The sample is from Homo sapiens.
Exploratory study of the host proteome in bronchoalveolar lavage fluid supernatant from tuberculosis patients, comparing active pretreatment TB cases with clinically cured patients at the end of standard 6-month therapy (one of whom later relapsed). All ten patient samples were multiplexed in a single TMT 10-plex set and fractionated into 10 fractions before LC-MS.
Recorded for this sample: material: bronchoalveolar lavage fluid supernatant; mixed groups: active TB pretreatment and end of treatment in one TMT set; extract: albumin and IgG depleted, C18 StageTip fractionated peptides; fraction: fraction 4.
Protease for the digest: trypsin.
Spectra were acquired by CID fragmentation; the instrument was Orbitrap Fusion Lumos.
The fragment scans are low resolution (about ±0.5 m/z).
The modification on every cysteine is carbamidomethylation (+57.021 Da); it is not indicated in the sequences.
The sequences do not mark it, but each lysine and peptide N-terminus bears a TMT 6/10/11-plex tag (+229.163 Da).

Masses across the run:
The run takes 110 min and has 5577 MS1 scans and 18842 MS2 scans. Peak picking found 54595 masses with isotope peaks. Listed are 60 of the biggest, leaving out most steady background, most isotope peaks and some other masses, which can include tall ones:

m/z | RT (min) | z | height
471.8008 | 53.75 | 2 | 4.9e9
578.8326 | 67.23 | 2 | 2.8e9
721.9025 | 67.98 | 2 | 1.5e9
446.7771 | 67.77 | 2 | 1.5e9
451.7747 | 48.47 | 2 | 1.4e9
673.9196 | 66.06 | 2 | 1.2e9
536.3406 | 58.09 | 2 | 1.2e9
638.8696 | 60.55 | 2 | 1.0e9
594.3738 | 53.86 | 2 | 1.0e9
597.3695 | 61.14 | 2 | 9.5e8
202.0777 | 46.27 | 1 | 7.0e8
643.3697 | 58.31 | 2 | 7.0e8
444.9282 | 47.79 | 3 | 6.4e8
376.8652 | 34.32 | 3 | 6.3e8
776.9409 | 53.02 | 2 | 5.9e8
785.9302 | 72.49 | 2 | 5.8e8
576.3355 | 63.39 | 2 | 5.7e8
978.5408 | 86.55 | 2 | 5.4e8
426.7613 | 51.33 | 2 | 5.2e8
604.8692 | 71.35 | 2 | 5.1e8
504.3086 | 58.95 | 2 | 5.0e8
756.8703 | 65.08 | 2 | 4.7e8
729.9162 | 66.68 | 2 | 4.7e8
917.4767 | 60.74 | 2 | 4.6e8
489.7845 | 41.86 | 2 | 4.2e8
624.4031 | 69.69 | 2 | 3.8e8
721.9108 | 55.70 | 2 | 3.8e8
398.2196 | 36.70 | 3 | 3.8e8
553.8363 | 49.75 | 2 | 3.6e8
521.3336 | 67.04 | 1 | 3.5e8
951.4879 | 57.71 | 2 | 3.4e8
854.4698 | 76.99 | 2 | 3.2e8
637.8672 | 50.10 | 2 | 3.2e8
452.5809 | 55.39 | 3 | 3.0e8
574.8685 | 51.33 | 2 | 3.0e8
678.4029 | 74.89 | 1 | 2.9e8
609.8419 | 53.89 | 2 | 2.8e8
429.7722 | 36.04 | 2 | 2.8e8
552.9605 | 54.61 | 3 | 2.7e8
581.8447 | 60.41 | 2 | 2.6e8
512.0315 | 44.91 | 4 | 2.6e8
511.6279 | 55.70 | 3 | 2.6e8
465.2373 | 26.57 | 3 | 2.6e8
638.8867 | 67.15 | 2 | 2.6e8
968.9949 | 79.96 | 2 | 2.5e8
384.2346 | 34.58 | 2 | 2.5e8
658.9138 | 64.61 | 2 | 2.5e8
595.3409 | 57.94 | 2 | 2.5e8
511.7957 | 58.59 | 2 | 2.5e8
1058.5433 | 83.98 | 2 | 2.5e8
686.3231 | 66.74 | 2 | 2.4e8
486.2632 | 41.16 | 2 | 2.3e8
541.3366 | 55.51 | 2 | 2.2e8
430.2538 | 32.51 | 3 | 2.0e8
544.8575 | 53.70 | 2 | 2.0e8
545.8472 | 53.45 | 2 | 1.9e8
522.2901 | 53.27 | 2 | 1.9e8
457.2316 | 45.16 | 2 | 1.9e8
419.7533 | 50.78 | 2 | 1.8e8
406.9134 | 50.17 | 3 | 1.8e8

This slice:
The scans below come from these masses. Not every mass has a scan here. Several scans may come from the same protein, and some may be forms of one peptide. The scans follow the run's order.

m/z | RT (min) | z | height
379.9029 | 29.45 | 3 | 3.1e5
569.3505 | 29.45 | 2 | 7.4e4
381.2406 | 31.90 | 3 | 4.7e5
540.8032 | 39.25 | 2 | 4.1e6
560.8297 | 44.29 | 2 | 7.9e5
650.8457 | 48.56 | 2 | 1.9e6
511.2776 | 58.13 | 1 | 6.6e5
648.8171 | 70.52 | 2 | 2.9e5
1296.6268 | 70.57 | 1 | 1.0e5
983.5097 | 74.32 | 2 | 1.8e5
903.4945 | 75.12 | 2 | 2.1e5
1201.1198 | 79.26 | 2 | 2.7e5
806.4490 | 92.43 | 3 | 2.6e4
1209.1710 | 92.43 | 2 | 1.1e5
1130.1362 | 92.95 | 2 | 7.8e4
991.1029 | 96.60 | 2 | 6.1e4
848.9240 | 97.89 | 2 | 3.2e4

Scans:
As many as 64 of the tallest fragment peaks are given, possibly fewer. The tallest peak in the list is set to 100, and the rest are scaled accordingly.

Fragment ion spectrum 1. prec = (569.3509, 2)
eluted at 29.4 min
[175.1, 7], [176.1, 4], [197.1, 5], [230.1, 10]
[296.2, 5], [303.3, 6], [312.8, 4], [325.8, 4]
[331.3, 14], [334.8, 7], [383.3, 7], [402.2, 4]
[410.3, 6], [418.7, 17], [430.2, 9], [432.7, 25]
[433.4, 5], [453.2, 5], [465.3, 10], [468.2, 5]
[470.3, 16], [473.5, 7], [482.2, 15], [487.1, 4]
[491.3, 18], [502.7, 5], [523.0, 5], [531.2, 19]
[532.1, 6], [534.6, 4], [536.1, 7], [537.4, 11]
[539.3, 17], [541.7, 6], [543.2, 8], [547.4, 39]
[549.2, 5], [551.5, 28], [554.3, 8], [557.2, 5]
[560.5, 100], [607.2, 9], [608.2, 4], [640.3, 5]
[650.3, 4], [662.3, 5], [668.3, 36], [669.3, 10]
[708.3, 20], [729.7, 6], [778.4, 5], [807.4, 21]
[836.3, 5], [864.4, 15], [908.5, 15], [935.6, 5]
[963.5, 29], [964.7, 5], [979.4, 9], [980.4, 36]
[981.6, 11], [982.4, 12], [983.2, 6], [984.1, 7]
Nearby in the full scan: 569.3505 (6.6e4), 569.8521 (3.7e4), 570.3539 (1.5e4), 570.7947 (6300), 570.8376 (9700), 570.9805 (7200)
Rank 1: TVTHPVVR
Certainty: 99%
Competing matches: nothing close
From: Alpha-2-macroglobulin (A2M, P01023)
Assignments:
[175.1, 7] y1, [176.1, 4] unassigned, [197.1, 5] unassigned, [230.1, 10] unassigned
[296.2, 5] unassigned, [303.3, 6] a1, [312.8, 4] unassigned, [325.8, 4] unassigned
[331.3, 14] b1, [334.8, 7] unassigned, [383.3, 7] unassigned, [402.2, 4] a2
[410.3, 6] unassigned, [418.7, 17] unassigned, [430.2, 9] b2, [432.7, 25] b6++
[433.4, 5] unassigned, [453.2, 5] y4-NH3, [465.3, 10] unassigned, [468.2, 5] unassigned
[470.3, 16] y4, [473.5, 7] unassigned, [482.2, 15] b7++, [487.1, 4] unassigned
[491.3, 18] unassigned, [502.7, 5] unassigned, [523.0, 5] unassigned, [531.2, 19] b3
[532.1, 6] b3 M+1, [534.6, 4] unassigned, [536.1, 7] unassigned, [537.4, 11] unassigned
[539.3, 17] unassigned, [541.7, 6] unassigned, [543.2, 8] unassigned, [547.4, 39] unassigned
[549.2, 5] unassigned, [551.5, 28] unassigned, [554.3, 8] unassigned, [557.2, 5] unassigned
[560.5, 100] precursor-H2O++, [607.2, 9] y5, [608.2, 4] y5 M+1, [640.3, 5] unassigned
[650.3, 4] b4-H2O, [662.3, 5] unassigned, [668.3, 36] b4, [669.3, 10] b4 M+1
[708.3, 20] y6, [729.7, 6] unassigned, [778.4, 5] unassigned, [807.4, 21] y7
[836.3, 5] unassigned, [864.4, 15] b6, [908.5, 15] unassigned, [935.6, 5] unassigned
[963.5, 29] b7, [964.7, 5] b7 M+1, [979.4, 9] unassigned, [980.4, 36] unassigned
[981.6, 11] unassigned, [982.4, 12] unassigned, [983.2, 6] unassigned, [984.1, 7] unassigned

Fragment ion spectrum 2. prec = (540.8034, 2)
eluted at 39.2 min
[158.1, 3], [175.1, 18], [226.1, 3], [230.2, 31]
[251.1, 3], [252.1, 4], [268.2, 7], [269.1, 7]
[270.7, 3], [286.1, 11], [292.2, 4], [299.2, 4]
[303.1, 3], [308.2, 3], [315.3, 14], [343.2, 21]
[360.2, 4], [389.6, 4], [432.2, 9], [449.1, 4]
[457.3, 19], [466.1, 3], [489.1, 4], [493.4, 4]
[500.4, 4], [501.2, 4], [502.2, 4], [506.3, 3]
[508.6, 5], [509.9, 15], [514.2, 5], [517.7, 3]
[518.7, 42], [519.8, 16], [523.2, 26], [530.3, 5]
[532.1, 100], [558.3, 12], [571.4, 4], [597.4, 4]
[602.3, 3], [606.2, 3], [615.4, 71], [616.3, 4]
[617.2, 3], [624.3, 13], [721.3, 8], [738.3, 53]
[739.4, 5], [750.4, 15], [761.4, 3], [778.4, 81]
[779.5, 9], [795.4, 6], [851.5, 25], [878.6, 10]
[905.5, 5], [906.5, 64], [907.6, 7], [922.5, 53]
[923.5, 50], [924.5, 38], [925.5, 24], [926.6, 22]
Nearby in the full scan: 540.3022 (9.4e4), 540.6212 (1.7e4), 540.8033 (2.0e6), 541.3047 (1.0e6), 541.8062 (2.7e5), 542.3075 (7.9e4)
Rank 1: LNTGYQR
Certainty: 99%
Competing matches: nothing close
From: Alpha-2-macroglobulin (A2M, P01023)
Assignments:
[158.1, 3] y1-NH3, [175.1, 18] y1, [226.1, 3] unassigned, [230.2, 31] unassigned
[251.1, 3] unassigned, [252.1, 4] unassigned, [268.2, 7] unassigned, [269.1, 7] unassigned
[270.7, 3] unassigned, [286.1, 11] y2-NH3, [292.2, 4] unassigned, [299.2, 4] unassigned
[303.1, 3] y2, [308.2, 3] unassigned, [315.3, 14] a1, [343.2, 21] b1
[360.2, 4] unassigned, [389.6, 4] unassigned, [432.2, 9] unassigned, [449.1, 4] y3-NH3
[457.3, 19] b2, [466.1, 3] y3, [489.1, 4] unassigned, [493.4, 4] unassigned
[500.4, 4] unassigned, [501.2, 4] unassigned, [502.2, 4] unassigned, [506.3, 3] y4-NH3
[508.6, 5] unassigned, [509.9, 15] unassigned, [514.2, 5] unassigned, [517.7, 3] unassigned
[518.7, 42] unassigned, [519.8, 16] unassigned, [523.2, 26] y4, [530.3, 5] a3
[532.1, 100] precursor-H2O++, [558.3, 12] b3, [571.4, 4] unassigned, [597.4, 4] b4-H2O
[602.3, 3] unassigned, [606.2, 3] y5-H2O, [615.4, 71] b4, [616.3, 4] b4 M+1
[617.2, 3] unassigned, [624.3, 13] y5, [721.3, 8] y6-NH3, [738.3, 53] y6
[739.4, 5] y6 M+1, [750.4, 15] a5, [761.4, 3] b5-NH3, [778.4, 81] b5
[779.5, 9] b5 M+1, [795.4, 6] unassigned, [851.5, 25] unassigned, [878.6, 10] unassigned
[905.5, 5] unassigned, [906.5, 64] b6, [907.6, 7] b6 M+1, [922.5, 53] unassigned
[923.5, 50] unassigned, [924.5, 38] unassigned, [925.5, 24] unassigned, [926.6, 22] unassigned

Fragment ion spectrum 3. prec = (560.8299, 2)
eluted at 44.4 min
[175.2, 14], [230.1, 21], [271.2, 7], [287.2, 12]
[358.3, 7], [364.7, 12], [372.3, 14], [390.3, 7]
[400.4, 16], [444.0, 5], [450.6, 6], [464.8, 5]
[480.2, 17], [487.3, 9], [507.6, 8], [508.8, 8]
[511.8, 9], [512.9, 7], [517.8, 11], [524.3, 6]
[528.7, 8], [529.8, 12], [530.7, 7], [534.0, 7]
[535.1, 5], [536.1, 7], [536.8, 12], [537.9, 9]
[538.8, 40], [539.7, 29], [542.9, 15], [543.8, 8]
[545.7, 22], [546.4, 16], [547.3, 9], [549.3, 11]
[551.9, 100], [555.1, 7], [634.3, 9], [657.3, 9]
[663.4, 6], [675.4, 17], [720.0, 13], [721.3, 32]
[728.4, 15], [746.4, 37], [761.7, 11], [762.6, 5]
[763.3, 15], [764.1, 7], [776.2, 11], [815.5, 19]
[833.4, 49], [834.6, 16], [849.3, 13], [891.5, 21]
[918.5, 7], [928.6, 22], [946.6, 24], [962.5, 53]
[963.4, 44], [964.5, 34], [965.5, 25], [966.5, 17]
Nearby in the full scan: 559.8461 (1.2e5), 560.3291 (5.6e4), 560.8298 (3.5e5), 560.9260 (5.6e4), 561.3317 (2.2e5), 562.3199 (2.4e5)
Rank 1: GISSTASLR
Certainty: 99%
Competing matches: nothing close
From: Alpha-2-macroglobulin (A2M, P01023) (or a close relative)
Assignments:
[175.2, 14] y1, [230.1, 21] unassigned, [271.2, 7] y2-NH3, [287.2, 12] b1
[358.3, 7] y3-NH3, [364.7, 12] unassigned, [372.3, 14] a2, [390.3, 7] unassigned
[400.4, 16] b2, [444.0, 5] unassigned, [450.6, 6] unassigned, [464.8, 5] unassigned
[480.2, 17] unassigned, [487.3, 9] b3, [507.6, 8] unassigned, [508.8, 8] unassigned
[511.8, 9] unassigned, [512.9, 7] unassigned, [517.8, 11] unassigned, [524.3, 6] unassigned
[528.7, 8] unassigned, [529.8, 12] unassigned, [530.7, 7] unassigned, [534.0, 7] unassigned
[535.1, 5] unassigned, [536.1, 7] unassigned, [536.8, 12] unassigned, [537.9, 9] unassigned
[538.8, 40] unassigned, [539.7, 29] unassigned, [542.9, 15] unassigned, [543.8, 8] unassigned
[545.7, 22] unassigned, [546.4, 16] unassigned, [547.3, 9] y5, [549.3, 11] unassigned
[551.9, 100] precursor-H2O++, [555.1, 7] unassigned, [634.3, 9] y6, [657.3, 9] b5-H2O
[663.4, 6] unassigned, [675.4, 17] b5, [720.0, 13] unassigned, [721.3, 32] y7
[728.4, 15] b6-H2O, [746.4, 37] b6, [761.7, 11] unassigned, [762.6, 5] unassigned
[763.3, 15] unassigned, [764.1, 7] unassigned, [776.2, 11] unassigned, [815.5, 19] b7-H2O
[833.4, 49] b7, [834.6, 16] unassigned, [849.3, 13] unassigned, [891.5, 21] unassigned
[918.5, 7] a8, [928.6, 22] b8-H2O, [946.6, 24] b8, [962.5, 53] unassigned
[963.4, 44] unassigned, [964.5, 34] unassigned, [965.5, 25] unassigned, [966.5, 17] unassigned

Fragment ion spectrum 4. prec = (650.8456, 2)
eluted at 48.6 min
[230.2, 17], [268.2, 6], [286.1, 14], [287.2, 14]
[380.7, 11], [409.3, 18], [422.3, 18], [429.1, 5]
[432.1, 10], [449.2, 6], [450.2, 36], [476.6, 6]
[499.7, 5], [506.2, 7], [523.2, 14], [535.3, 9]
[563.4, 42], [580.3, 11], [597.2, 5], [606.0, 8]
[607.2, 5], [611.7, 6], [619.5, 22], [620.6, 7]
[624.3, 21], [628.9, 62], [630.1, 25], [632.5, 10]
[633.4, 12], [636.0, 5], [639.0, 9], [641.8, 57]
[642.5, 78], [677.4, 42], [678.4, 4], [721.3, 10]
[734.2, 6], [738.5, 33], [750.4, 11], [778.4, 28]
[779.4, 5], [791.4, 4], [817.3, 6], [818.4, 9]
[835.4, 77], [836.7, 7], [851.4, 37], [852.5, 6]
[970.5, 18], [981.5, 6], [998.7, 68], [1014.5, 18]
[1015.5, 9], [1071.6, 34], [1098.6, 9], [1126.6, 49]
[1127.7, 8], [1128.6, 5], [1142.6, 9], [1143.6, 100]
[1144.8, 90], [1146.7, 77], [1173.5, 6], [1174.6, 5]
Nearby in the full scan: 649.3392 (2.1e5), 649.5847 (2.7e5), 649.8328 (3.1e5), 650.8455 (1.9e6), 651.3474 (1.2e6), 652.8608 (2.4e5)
Against scan 2, this peptide measures about 220.08 Da heavier. Recurring here: that scan's y4, y5 and y6. Moved by the same mass: that scan's b1 to 563.4 (b3 here), b2 to 677.4 (b4 here), b3 to 778.4 (b5 here), b4 to 835.4 (b6 here), b5 to 998.7 (b7 here).
Rank 1: GYLNTGYQR
Certainty: 99%
Competing matches: nothing close
From: Alpha-2-macroglobulin (A2M, P01023)
Assignments:
[230.2, 17] unassigned, [268.2, 6] unassigned, [286.1, 14] y2-NH3, [287.2, 14] b1
[380.7, 11] unassigned, [409.3, 18] unassigned, [422.3, 18] a2, [429.1, 5] unassigned
[432.1, 10] b2-H2O, [449.2, 6] y3-NH3, [450.2, 36] b2, [476.6, 6] unassigned
[499.7, 5] unassigned, [506.2, 7] y4-NH3, [523.2, 14] y4, [535.3, 9] a3
[563.4, 42] b3, [580.3, 11] unassigned, [597.2, 5] unassigned, [606.0, 8] unassigned
[607.2, 5] unassigned, [611.7, 6] unassigned, [619.5, 22] unassigned, [620.6, 7] unassigned
[624.3, 21] y5, [628.9, 62] unassigned, [630.1, 25] unassigned, [632.5, 10] unassigned
[633.4, 12] unassigned, [636.0, 5] unassigned, [639.0, 9] unassigned, [641.8, 57] precursor-H2O++
[642.5, 78] unassigned, [677.4, 42] b4, [678.4, 4] b4 M+1, [721.3, 10] y6-NH3
[734.2, 6] unassigned, [738.5, 33] y6, [750.4, 11] a5, [778.4, 28] b5
[779.4, 5] b5 M+1, [791.4, 4] unassigned, [817.3, 6] b6-H2O, [818.4, 9] b6-NH3
[835.4, 77] b6, [836.7, 7] unassigned, [851.4, 37] y7, [852.5, 6] y7 M+1
[970.5, 18] a7, [981.5, 6] b7-NH3, [998.7, 68] b7, [1014.5, 18] y8
[1015.5, 9] y8 M+1, [1071.6, 34] unassigned, [1098.6, 9] unassigned, [1126.6, 49] b8
[1127.7, 8] b8 M+1, [1128.6, 5] unassigned, [1142.6, 9] unassigned, [1143.6, 100] unassigned
[1144.8, 90] unassigned, [1146.7, 77] unassigned, [1173.5, 6] unassigned, [1174.6, 5] unassigned

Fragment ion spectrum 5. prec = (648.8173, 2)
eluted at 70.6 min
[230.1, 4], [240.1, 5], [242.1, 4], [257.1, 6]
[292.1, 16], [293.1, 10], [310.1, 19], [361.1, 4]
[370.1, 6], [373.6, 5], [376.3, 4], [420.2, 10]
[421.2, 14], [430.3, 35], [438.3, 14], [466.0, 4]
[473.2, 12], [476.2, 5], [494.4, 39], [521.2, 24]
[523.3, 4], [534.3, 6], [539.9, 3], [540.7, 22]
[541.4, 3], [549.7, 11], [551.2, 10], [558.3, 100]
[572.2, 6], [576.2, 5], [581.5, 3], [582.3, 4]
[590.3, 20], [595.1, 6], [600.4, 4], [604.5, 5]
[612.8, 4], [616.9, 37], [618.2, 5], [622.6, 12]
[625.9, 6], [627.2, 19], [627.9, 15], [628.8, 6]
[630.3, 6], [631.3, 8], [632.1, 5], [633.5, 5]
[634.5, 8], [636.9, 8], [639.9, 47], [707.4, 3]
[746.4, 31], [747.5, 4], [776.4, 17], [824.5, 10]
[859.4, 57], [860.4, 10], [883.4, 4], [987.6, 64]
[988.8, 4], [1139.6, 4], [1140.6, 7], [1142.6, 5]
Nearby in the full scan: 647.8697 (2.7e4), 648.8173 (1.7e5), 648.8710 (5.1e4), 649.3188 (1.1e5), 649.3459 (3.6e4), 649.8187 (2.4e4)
Rank 1: MCPQLQQY
Certainty: 99%
Competing matches: nothing close
From: Alpha-2-macroglobulin (A2M, P01023)
Assignments:
[230.1, 4] unassigned, [240.1, 5] unassigned, [242.1, 4] unassigned, [257.1, 6] unassigned
[292.1, 16] y2-H2O, [293.1, 10] unassigned, [310.1, 19] y2, [361.1, 4] b1
[370.1, 6] unassigned, [373.6, 5] unassigned, [376.3, 4] unassigned, [420.2, 10] y3-H2O
[421.2, 14] y3-NH3, [430.3, 35] unassigned, [438.3, 14] y3, [466.0, 4] unassigned
[473.2, 12] unassigned, [476.2, 5] unassigned, [494.4, 39] unassigned, [521.2, 24] b2
[523.3, 4] unassigned, [534.3, 6] y4-NH3, [539.9, 3] unassigned, [540.7, 22] unassigned
[541.4, 3] unassigned, [549.7, 11] unassigned, [551.2, 10] y4, [558.3, 100] unassigned
[572.2, 6] unassigned, [576.2, 5] unassigned, [581.5, 3] unassigned, [582.3, 4] unassigned
[590.3, 20] a3, [595.1, 6] unassigned, [600.4, 4] b3-H2O, [604.5, 5] unassigned
[612.8, 4] unassigned, [616.9, 37] unassigned, [618.2, 5] b3, [622.6, 12] unassigned
[625.9, 6] unassigned, [627.2, 19] unassigned, [627.9, 15] unassigned, [628.8, 6] unassigned
[630.3, 6] unassigned, [631.3, 8] unassigned, [632.1, 5] unassigned, [633.5, 5] unassigned
[634.5, 8] unassigned, [636.9, 8] unassigned, [639.9, 47] precursor-H2O++, [707.4, 3] unassigned
[746.4, 31] b4, [747.5, 4] b4 M+1, [776.4, 17] y6, [824.5, 10] unassigned
[859.4, 57] b5, [860.4, 10] b5 M+1, [883.4, 4] unassigned, [987.6, 64] b6
[988.8, 4] unassigned, [1139.6, 4] unassigned, [1140.6, 7] unassigned, [1142.6, 5] unassigned

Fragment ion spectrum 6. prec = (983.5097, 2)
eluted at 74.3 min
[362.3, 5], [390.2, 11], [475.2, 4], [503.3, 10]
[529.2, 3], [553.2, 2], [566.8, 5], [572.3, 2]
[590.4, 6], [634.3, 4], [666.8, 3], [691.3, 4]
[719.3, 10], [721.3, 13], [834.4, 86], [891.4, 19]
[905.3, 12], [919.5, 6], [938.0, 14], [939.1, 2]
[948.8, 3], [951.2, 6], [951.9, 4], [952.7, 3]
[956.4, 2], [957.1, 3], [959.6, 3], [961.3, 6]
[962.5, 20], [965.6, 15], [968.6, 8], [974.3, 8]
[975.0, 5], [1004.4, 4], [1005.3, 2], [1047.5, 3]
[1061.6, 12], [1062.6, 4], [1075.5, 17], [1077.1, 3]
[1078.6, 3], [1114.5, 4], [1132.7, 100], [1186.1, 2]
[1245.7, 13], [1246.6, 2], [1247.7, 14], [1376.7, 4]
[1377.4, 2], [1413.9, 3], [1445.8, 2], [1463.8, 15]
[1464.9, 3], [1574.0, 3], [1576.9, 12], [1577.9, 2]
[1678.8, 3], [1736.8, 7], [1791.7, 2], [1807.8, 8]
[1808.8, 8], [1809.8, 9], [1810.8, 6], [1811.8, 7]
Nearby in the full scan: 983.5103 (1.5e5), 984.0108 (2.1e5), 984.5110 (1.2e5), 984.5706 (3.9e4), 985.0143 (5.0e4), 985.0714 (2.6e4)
Compared with scan 3, this peptide measures about 845.36 Da heavier. Shared peaks include that scan's y6 and y7. Shifted by that mass: scan 3's b2 to 1245.7 (b10 here), b7 to 1678.8 (b15 here).
Rank 1: CLSEDAGLGISSTASLR
Certainty: 99%
Competing matches: nothing close
From: Alpha-2-macroglobulin (A2M, P01023) (or a close relative)
Assignments:
[362.3, 5] a1, [390.2, 11] b1, [475.2, 4] unassigned, [503.3, 10] b2
[529.2, 3] y5-H2O, [553.2, 2] unassigned, [566.8, 5] y12++, [572.3, 2] b3-H2O
[590.4, 6] b3, [634.3, 4] y6, [666.8, 3] unassigned, [691.3, 4] a4
[719.3, 10] b4, [721.3, 13] y7, [834.4, 86] y8, [891.4, 19] y9
[905.3, 12] b6, [919.5, 6] unassigned, [938.0, 14] unassigned, [939.1, 2] unassigned
[948.8, 3] unassigned, [951.2, 6] unassigned, [951.9, 4] unassigned, [952.7, 3] unassigned
[956.4, 2] unassigned, [957.1, 3] unassigned, [959.6, 3] unassigned, [961.3, 6] unassigned
[962.5, 20] b7, [965.6, 15] unassigned, [968.6, 8] unassigned, [974.3, 8] unassigned
[975.0, 5] unassigned, [1004.4, 4] unassigned, [1005.3, 2] unassigned, [1047.5, 3] a8
[1061.6, 12] y11, [1062.6, 4] y11 M+1, [1075.5, 17] b8, [1077.1, 3] unassigned
[1078.6, 3] unassigned, [1114.5, 4] unassigned, [1132.7, 100] y12, [1186.1, 2] unassigned
[1245.7, 13] b10, [1246.6, 2] b10 M+1, [1247.7, 14] y13, [1376.7, 4] y14
[1377.4, 2] unassigned, [1413.9, 3] unassigned, [1445.8, 2] y15-H2O, [1463.8, 15] y15
[1464.9, 3] y15 M+1, [1574.0, 3] unassigned, [1576.9, 12] y16, [1577.9, 2] y16 M+1
[1678.8, 3] b15, [1736.8, 7] unassigned, [1791.7, 2] unassigned, [1807.8, 8] unassigned
[1808.8, 8] unassigned, [1809.8, 9] unassigned, [1810.8, 6] unassigned, [1811.8, 7] unassigned

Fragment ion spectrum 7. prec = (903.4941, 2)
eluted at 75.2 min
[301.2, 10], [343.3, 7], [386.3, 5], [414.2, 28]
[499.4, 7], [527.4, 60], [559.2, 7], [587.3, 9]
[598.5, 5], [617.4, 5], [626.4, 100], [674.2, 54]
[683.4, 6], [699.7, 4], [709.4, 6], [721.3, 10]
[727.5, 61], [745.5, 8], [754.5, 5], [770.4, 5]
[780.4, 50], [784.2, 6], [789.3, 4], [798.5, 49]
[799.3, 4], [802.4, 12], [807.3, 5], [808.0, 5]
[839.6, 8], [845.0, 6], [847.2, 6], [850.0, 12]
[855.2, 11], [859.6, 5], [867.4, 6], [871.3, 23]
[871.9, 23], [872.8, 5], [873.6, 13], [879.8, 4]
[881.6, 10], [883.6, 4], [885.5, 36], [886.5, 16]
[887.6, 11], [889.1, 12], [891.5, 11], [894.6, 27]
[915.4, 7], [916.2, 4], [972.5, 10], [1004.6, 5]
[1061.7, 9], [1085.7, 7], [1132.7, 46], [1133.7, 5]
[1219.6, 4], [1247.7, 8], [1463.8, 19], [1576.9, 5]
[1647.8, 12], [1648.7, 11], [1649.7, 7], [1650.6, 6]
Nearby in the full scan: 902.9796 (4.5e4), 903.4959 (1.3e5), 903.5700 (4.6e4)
Compared with scan 6, this peptide measures about 160.03 Da lighter. The peaks in common include that scan's y7, y9, y11, y12, y13 and y15. Moved by the same mass: scan 6's b2 to 343.3 (b1 here), b4 to 559.2 (b3 here), b6 to 745.5 (b5 here), b7 to 802.4 (b6 here), b8 to 915.4 (b7 here).
Rank 1: LSEDAGLGISSTASLR
Certainty: 99%
Competing matches: nothing close
From: Alpha-2-macroglobulin (A2M, P01023) (or a close relative)
Assignments:
[301.2, 10] unassigned, [343.3, 7] b1, [386.3, 5] unassigned, [414.2, 28] unassigned
[499.4, 7] unassigned, [527.4, 60] unassigned, [559.2, 7] b3, [587.3, 9] unassigned
[598.5, 5] unassigned, [617.4, 5] y6-NH3, [626.4, 100] unassigned, [674.2, 54] b4
[683.4, 6] unassigned, [699.7, 4] unassigned, [709.4, 6] unassigned, [721.3, 10] y7
[727.5, 61] b5-H2O, [745.5, 8] b5, [754.5, 5] unassigned, [770.4, 5] unassigned
[780.4, 50] unassigned, [784.2, 6] unassigned, [789.3, 4] unassigned, [798.5, 49] unassigned
[799.3, 4] unassigned, [802.4, 12] b6, [807.3, 5] unassigned, [808.0, 5] unassigned
[839.6, 8] unassigned, [845.0, 6] unassigned, [847.2, 6] unassigned, [850.0, 12] unassigned
[855.2, 11] unassigned, [859.6, 5] unassigned, [867.4, 6] unassigned, [871.3, 23] unassigned
[871.9, 23] unassigned, [872.8, 5] unassigned, [873.6, 13] unassigned, [879.8, 4] unassigned
[881.6, 10] unassigned, [883.6, 4] unassigned, [885.5, 36] unassigned, [886.5, 16] unassigned
[887.6, 11] unassigned, [889.1, 12] unassigned, [891.5, 11] y9, [894.6, 27] precursor-H2O++
[915.4, 7] b7, [916.2, 4] unassigned, [972.5, 10] b8, [1004.6, 5] y10
[1061.7, 9] y11, [1085.7, 7] b9, [1132.7, 46] y12, [1133.7, 5] y12 M+1
[1219.6, 4] unassigned, [1247.7, 8] y13, [1463.8, 19] y15, [1576.9, 5] unassigned
[1647.8, 12] unassigned, [1648.7, 11] unassigned, [1649.7, 7] unassigned, [1650.6, 6] unassigned

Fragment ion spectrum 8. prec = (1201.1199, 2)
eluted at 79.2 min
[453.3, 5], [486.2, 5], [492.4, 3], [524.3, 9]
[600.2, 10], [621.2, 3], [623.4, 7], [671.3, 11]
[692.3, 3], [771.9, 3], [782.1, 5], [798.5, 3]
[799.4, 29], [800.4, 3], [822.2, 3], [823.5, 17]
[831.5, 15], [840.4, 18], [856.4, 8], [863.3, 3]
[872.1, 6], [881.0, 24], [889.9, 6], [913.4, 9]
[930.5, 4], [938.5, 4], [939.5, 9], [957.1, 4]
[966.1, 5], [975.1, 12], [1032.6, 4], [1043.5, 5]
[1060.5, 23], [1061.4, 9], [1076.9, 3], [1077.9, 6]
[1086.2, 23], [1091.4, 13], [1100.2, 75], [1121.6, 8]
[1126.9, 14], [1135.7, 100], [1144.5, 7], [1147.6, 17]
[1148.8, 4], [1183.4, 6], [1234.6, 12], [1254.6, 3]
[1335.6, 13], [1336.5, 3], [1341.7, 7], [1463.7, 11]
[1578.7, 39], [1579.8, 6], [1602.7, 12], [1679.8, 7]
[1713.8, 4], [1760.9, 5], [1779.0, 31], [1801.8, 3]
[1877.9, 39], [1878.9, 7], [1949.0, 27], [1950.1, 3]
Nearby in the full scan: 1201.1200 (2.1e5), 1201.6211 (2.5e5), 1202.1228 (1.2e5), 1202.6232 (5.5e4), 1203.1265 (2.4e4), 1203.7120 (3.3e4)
Rank 1: QQNAQGGFSSTQDTVVALHAL
Certainty: 99%
Competing matches: nothing close
From: Alpha-2-macroglobulin (A2M, P01023) (or a close relative)
Assignments:
[453.3, 5] y4, [486.2, 5] b2, [492.4, 3] unassigned, [524.3, 9] y5
[600.2, 10] b3, [621.2, 3] unassigned, [623.4, 7] y6, [671.3, 11] b4
[692.3, 3] unassigned, [771.9, 3] unassigned, [782.1, 5] unassigned, [798.5, 3] unassigned
[799.4, 29] b5, [800.4, 3] b5 M+1, [822.2, 3] unassigned, [823.5, 17] y8
[831.5, 15] unassigned, [840.4, 18] unassigned, [856.4, 8] b6, [863.3, 3] unassigned
[872.1, 6] unassigned, [881.0, 24] unassigned, [889.9, 6] unassigned, [913.4, 9] b7
[930.5, 4] unassigned, [938.5, 4] y9, [939.5, 9] unassigned, [957.1, 4] unassigned
[966.1, 5] unassigned, [975.1, 12] unassigned, [1032.6, 4] a8, [1043.5, 5] b8-NH3
[1060.5, 23] b8, [1061.4, 9] b8 M+1, [1076.9, 3] unassigned, [1077.9, 6] unassigned
[1086.2, 23] unassigned, [1091.4, 13] unassigned, [1100.2, 75] b19++, [1121.6, 8] unassigned
[1126.9, 14] unassigned, [1135.7, 100] b20++, [1144.5, 7] unassigned, [1147.6, 17] b9
[1148.8, 4] b9 M+1, [1183.4, 6] unassigned, [1234.6, 12] b10, [1254.6, 3] y12
[1335.6, 13] b11, [1336.5, 3] b11 M+1, [1341.7, 7] y13, [1463.7, 11] b12
[1578.7, 39] b13, [1579.8, 6] b13 M+1, [1602.7, 12] y16, [1679.8, 7] b14
[1713.8, 4] y17-NH3, [1760.9, 5] b15-H2O, [1779.0, 31] b15, [1801.8, 3] y18
[1877.9, 39] b16, [1878.9, 7] b16 M+1, [1949.0, 27] b17, [1950.1, 3] b17 M+1

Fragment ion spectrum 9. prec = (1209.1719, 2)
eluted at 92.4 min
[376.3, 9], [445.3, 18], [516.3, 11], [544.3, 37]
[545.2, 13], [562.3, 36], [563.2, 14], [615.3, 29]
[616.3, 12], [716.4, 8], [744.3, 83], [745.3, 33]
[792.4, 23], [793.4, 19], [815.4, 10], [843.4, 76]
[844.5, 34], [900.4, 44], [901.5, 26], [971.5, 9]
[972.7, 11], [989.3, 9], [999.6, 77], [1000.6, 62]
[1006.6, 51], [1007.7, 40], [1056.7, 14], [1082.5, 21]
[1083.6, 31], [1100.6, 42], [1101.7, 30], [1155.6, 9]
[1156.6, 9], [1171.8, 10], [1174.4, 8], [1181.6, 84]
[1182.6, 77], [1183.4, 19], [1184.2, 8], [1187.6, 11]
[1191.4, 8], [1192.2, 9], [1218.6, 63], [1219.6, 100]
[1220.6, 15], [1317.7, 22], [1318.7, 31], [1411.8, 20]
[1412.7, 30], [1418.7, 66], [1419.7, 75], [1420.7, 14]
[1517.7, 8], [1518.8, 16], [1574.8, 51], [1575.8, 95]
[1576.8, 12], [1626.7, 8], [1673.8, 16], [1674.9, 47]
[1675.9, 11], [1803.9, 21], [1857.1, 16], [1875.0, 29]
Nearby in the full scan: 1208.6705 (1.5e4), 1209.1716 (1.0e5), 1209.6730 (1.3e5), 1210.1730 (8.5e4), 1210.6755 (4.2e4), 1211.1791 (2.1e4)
Rank 1: SAGVAEVGVTVPDTITEWK
Certainty: 99%
Competing matches: nothing close
From: Alpha-2-macroglobulin (A2M, P01023)
Assignments:
[376.3, 9] y1, [445.3, 18] b3, [516.3, 11] a4, [544.3, 37] b4
[545.2, 13] b4 M+1, [562.3, 36] y2, [563.2, 14] y2 M+1, [615.3, 29] b5
[616.3, 12] b5 M+1, [716.4, 8] a6, [744.3, 83] b6, [745.3, 33] b6 M+1
[792.4, 23] y4, [793.4, 19] unassigned, [815.4, 10] a7, [843.4, 76] b7
[844.5, 34] b7 M+1, [900.4, 44] b8, [901.5, 26] b8 M+1, [971.5, 9] unassigned
[972.7, 11] unassigned, [989.3, 9] unassigned, [999.6, 77] b9, [1000.6, 62] b9 M+1
[1006.6, 51] y6, [1007.7, 40] y6 M+1, [1056.7, 14] unassigned, [1082.5, 21] b10-H2O
[1083.6, 31] unassigned, [1100.6, 42] b10, [1101.7, 30] b10 M+1, [1155.6, 9] unassigned
[1156.6, 9] unassigned, [1171.8, 10] unassigned, [1174.4, 8] unassigned, [1181.6, 84] b11-H2O
[1182.6, 77] b11-H2O M+1, [1183.4, 19] unassigned, [1184.2, 8] unassigned, [1187.6, 11] unassigned
[1191.4, 8] unassigned, [1192.2, 9] unassigned, [1218.6, 63] y8, [1219.6, 100] unassigned
[1220.6, 15] unassigned, [1317.7, 22] y9, [1318.7, 31] unassigned, [1411.8, 20] b13
[1412.7, 30] unassigned, [1418.7, 66] y10, [1419.7, 75] unassigned, [1420.7, 14] unassigned
[1517.7, 8] y11, [1518.8, 16] unassigned, [1574.8, 51] y12, [1575.8, 95] unassigned
[1576.8, 12] unassigned, [1626.7, 8] unassigned, [1673.8, 16] y13, [1674.9, 47] unassigned
[1675.9, 11] unassigned, [1803.9, 21] unassigned, [1857.1, 16] unassigned, [1875.0, 29] unassigned

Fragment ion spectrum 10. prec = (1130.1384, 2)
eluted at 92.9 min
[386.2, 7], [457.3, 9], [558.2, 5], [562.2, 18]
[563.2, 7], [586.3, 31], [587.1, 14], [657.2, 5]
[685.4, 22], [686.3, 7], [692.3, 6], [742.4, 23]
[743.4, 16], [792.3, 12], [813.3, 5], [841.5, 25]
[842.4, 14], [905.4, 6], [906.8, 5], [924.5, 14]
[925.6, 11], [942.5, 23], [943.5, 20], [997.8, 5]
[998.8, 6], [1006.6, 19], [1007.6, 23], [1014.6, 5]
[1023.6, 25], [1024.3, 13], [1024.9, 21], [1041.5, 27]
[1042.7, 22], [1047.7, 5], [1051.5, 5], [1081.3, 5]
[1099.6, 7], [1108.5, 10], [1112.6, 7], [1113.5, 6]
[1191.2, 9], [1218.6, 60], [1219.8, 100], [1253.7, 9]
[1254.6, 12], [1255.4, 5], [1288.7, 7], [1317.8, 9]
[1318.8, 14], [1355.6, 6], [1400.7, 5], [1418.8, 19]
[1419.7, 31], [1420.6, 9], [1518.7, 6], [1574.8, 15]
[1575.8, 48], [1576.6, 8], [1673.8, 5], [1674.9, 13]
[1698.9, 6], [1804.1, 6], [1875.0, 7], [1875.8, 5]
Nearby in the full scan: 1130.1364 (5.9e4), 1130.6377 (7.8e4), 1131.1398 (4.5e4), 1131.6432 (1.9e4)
Compared with scan 9, the neutral mass is about 158.07 Da lighter. Shared peaks include that scan's y2, y4, y6, y8, y9, y10, y12 and y13. Moved by the same mass: scan 9's b4 to 386.2 (b2 here), b5 to 457.3 (b3 here), b6 to 586.3 (b4 here), b7 to 685.4 (b5 here), b8 to 742.4 (b6 here).
Rank 1: GVAEVGVTVPDTITEWK
Certainty: 99%
Competing matches: nothing close
From: Alpha-2-macroglobulin (A2M, P01023) (or a close relative)
Assignments:
[386.2, 7] b2, [457.3, 9] b3, [558.2, 5] a4, [562.2, 18] y2
[563.2, 7] y2 M+1, [586.3, 31] b4, [587.1, 14] b4 M+1, [657.2, 5] unassigned
[685.4, 22] b5, [686.3, 7] b5 M+1, [692.3, 6] unassigned, [742.4, 23] b6
[743.4, 16] unassigned, [792.3, 12] y4, [813.3, 5] unassigned, [841.5, 25] b7
[842.4, 14] b7 M+1, [905.4, 6] y5, [906.8, 5] unassigned, [924.5, 14] b8-H2O
[925.6, 11] unassigned, [942.5, 23] b8, [943.5, 20] unassigned, [997.8, 5] unassigned
[998.8, 6] unassigned, [1006.6, 19] y6, [1007.6, 23] unassigned, [1014.6, 5] unassigned
[1023.6, 25] b9-H2O, [1024.3, 13] unassigned, [1024.9, 21] unassigned, [1041.5, 27] b9
[1042.7, 22] unassigned, [1047.7, 5] unassigned, [1051.5, 5] unassigned, [1081.3, 5] unassigned
[1099.6, 7] unassigned, [1108.5, 10] unassigned, [1112.6, 7] unassigned, [1113.5, 6] unassigned
[1191.2, 9] unassigned, [1218.6, 60] y8, [1219.8, 100] unassigned, [1253.7, 9] b11
[1254.6, 12] unassigned, [1255.4, 5] unassigned, [1288.7, 7] unassigned, [1317.8, 9] y9
[1318.8, 14] unassigned, [1355.6, 6] unassigned, [1400.7, 5] y10-H2O, [1418.8, 19] y10
[1419.7, 31] unassigned, [1420.6, 9] unassigned, [1518.7, 6] unassigned, [1574.8, 15] y12
[1575.8, 48] unassigned, [1576.6, 8] unassigned, [1673.8, 5] y13, [1674.9, 13] unassigned
[1698.9, 6] unassigned, [1804.1, 6] unassigned, [1875.0, 7] unassigned, [1875.8, 5] unassigned

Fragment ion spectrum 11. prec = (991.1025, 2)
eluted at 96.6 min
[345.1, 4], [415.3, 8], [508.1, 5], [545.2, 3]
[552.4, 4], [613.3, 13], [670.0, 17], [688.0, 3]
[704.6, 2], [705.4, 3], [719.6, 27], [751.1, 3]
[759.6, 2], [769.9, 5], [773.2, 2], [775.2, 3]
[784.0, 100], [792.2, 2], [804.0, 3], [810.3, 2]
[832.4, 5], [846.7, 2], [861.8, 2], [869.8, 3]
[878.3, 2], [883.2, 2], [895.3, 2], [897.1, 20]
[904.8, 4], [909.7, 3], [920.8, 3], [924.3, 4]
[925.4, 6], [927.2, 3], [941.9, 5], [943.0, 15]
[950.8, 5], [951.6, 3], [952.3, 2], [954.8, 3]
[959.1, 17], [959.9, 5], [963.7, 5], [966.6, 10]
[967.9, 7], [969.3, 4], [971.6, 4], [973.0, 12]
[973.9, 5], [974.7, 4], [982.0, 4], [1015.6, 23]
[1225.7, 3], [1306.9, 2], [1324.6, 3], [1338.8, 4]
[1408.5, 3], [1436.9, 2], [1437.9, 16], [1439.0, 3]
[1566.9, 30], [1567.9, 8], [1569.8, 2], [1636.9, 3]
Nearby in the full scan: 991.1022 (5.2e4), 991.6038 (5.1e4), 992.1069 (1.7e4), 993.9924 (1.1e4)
Rank 1: DTVIKPLLVEPEGL
Certainty: 99%
Competing matches: nothing close
From: Alpha-2-macroglobulin (A2M, P01023)
Assignments:
[345.1, 4] b1, [415.3, 8] y4, [508.1, 5] unassigned, [545.2, 3] b3
[552.4, 4] unassigned, [613.3, 13] b7++, [670.0, 17] b8++, [688.0, 3] unassigned
[704.6, 2] unassigned, [705.4, 3] unassigned, [719.6, 27] b9++, [751.1, 3] unassigned
[759.6, 2] unassigned, [769.9, 5] unassigned, [773.2, 2] unassigned, [775.2, 3] unassigned
[784.0, 100] b10++, [792.2, 2] unassigned, [804.0, 3] unassigned, [810.3, 2] unassigned
[832.4, 5] unassigned, [846.7, 2] unassigned, [861.8, 2] unassigned, [869.8, 3] unassigned
[878.3, 2] unassigned, [883.2, 2] unassigned, [895.3, 2] unassigned, [897.1, 20] b12++
[904.8, 4] unassigned, [909.7, 3] unassigned, [920.8, 3] unassigned, [924.3, 4] unassigned
[925.4, 6] unassigned, [927.2, 3] unassigned, [941.9, 5] unassigned, [943.0, 15] unassigned
[950.8, 5] unassigned, [951.6, 3] unassigned, [952.3, 2] unassigned, [954.8, 3] unassigned
[959.1, 17] unassigned, [959.9, 5] unassigned, [963.7, 5] unassigned, [966.6, 10] y9
[967.9, 7] unassigned, [969.3, 4] unassigned, [971.6, 4] unassigned, [973.0, 12] unassigned
[973.9, 5] unassigned, [974.7, 4] unassigned, [982.0, 4] unassigned, [1015.6, 23] b5
[1225.7, 3] b7, [1306.9, 2] unassigned, [1324.6, 3] unassigned, [1338.8, 4] b8
[1408.5, 3] unassigned, [1436.9, 2] y11, [1437.9, 16] b9, [1439.0, 3] b9 M+1
[1566.9, 30] b10, [1567.9, 8] b10 M+1, [1569.8, 2] unassigned, [1636.9, 3] y13

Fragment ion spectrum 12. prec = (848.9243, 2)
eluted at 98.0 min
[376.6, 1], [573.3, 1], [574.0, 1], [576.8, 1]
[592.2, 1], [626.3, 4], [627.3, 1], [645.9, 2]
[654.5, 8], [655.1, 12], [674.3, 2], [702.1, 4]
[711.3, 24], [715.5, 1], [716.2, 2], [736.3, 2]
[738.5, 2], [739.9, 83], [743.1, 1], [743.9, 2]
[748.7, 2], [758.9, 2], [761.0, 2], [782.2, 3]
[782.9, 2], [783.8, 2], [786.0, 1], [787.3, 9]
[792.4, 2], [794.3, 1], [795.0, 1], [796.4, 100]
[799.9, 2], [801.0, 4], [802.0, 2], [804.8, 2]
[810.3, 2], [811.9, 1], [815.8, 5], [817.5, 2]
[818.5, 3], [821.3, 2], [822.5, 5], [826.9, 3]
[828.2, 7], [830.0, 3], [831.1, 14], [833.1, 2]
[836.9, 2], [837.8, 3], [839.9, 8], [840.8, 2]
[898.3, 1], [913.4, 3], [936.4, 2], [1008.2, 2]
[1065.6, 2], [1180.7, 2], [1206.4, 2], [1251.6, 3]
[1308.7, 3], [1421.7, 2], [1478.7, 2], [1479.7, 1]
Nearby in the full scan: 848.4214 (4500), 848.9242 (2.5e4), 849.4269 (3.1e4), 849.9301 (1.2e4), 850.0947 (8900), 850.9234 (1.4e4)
Rank 1: AGAFCLSEDAGLGIS
Certainty: 90%
Competing matches: nothing close
From: Alpha-2-macroglobulin (A2M, P01023) (or a close relative)
Assignments:
[376.6, 1] unassigned, [573.3, 1] unassigned, [574.0, 1] unassigned, [576.8, 1] unassigned
[592.2, 1] unassigned, [626.3, 4] unassigned, [627.3, 1] unassigned, [645.9, 2] unassigned
[654.5, 8] unassigned, [655.1, 12] unassigned, [674.3, 2] unassigned, [702.1, 4] unassigned
[711.3, 24] unassigned, [715.5, 1] unassigned, [716.2, 2] unassigned, [736.3, 2] b5
[738.5, 2] unassigned, [739.9, 83] unassigned, [743.1, 1] unassigned, [743.9, 2] unassigned
[748.7, 2] unassigned, [758.9, 2] unassigned, [761.0, 2] unassigned, [782.2, 3] unassigned
[782.9, 2] unassigned, [783.8, 2] unassigned, [786.0, 1] unassigned, [787.3, 9] unassigned
[792.4, 2] unassigned, [794.3, 1] unassigned, [795.0, 1] unassigned, [796.4, 100] unassigned
[799.9, 2] unassigned, [801.0, 4] unassigned, [802.0, 2] unassigned, [804.8, 2] unassigned
[810.3, 2] unassigned, [811.9, 1] unassigned, [815.8, 5] unassigned, [817.5, 2] unassigned
[818.5, 3] unassigned, [821.3, 2] a6, [822.5, 5] unassigned, [826.9, 3] unassigned
[828.2, 7] unassigned, [830.0, 3] unassigned, [831.1, 14] unassigned, [833.1, 2] unassigned
[836.9, 2] unassigned, [837.8, 3] unassigned, [839.9, 8] precursor-H2O++, [840.8, 2] unassigned
[898.3, 1] unassigned, [913.4, 3] unassigned, [936.4, 2] b7, [1008.2, 2] unassigned
[1065.6, 2] b8, [1180.7, 2] unassigned, [1206.4, 2] unassigned, [1251.6, 3] b10
[1308.7, 3] b11, [1421.7, 2] b12, [1478.7, 2] b13, [1479.7, 1] b13 M+1

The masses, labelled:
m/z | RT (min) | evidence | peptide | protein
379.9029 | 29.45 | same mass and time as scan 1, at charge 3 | TVTHPVVR | A2M
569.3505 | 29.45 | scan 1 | TVTHPVVR | A2M
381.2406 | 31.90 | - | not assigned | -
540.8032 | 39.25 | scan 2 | LNTGYQR | A2M
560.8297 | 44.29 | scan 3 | GISSTASLR | A2M (or a close relative)
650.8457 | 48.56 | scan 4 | GYLNTGYQR | A2M
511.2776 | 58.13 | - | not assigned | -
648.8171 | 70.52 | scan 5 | MCPQLQQY | A2M
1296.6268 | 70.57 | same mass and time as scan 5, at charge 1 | MCPQLQQY | A2M
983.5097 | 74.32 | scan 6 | CLSEDAGLGISSTASLR | A2M (or a close relative)
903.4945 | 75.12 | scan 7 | LSEDAGLGISSTASLR | A2M (or a close relative)
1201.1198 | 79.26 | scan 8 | QQNAQGGFSSTQDTVVALHAL | A2M (or a close relative)
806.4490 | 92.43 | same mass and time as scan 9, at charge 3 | SAGVAEVGVTVPDTITEWK | A2M
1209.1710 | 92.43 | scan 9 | SAGVAEVGVTVPDTITEWK | A2M
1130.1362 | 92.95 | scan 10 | GVAEVGVTVPDTITEWK | A2M (or a close relative)
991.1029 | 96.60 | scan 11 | DTVIKPLLVEPEGL | A2M
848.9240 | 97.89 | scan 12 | AGAFCLSEDAGLGIS | A2M (or a close relative)

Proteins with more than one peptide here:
- Scans 1, 2, 3, 4, 5, 6, 7, 8, 9, 10, 11 and 12: 12 peptides of Alpha-2-macroglobulin (A2M, P01023). These scans cover residues 688-695, 748-787, 897-910, 1006-1014, 1115-1122 and 1241-1261 of its 1474 residues. 6 of the peptides could also come from a close relative.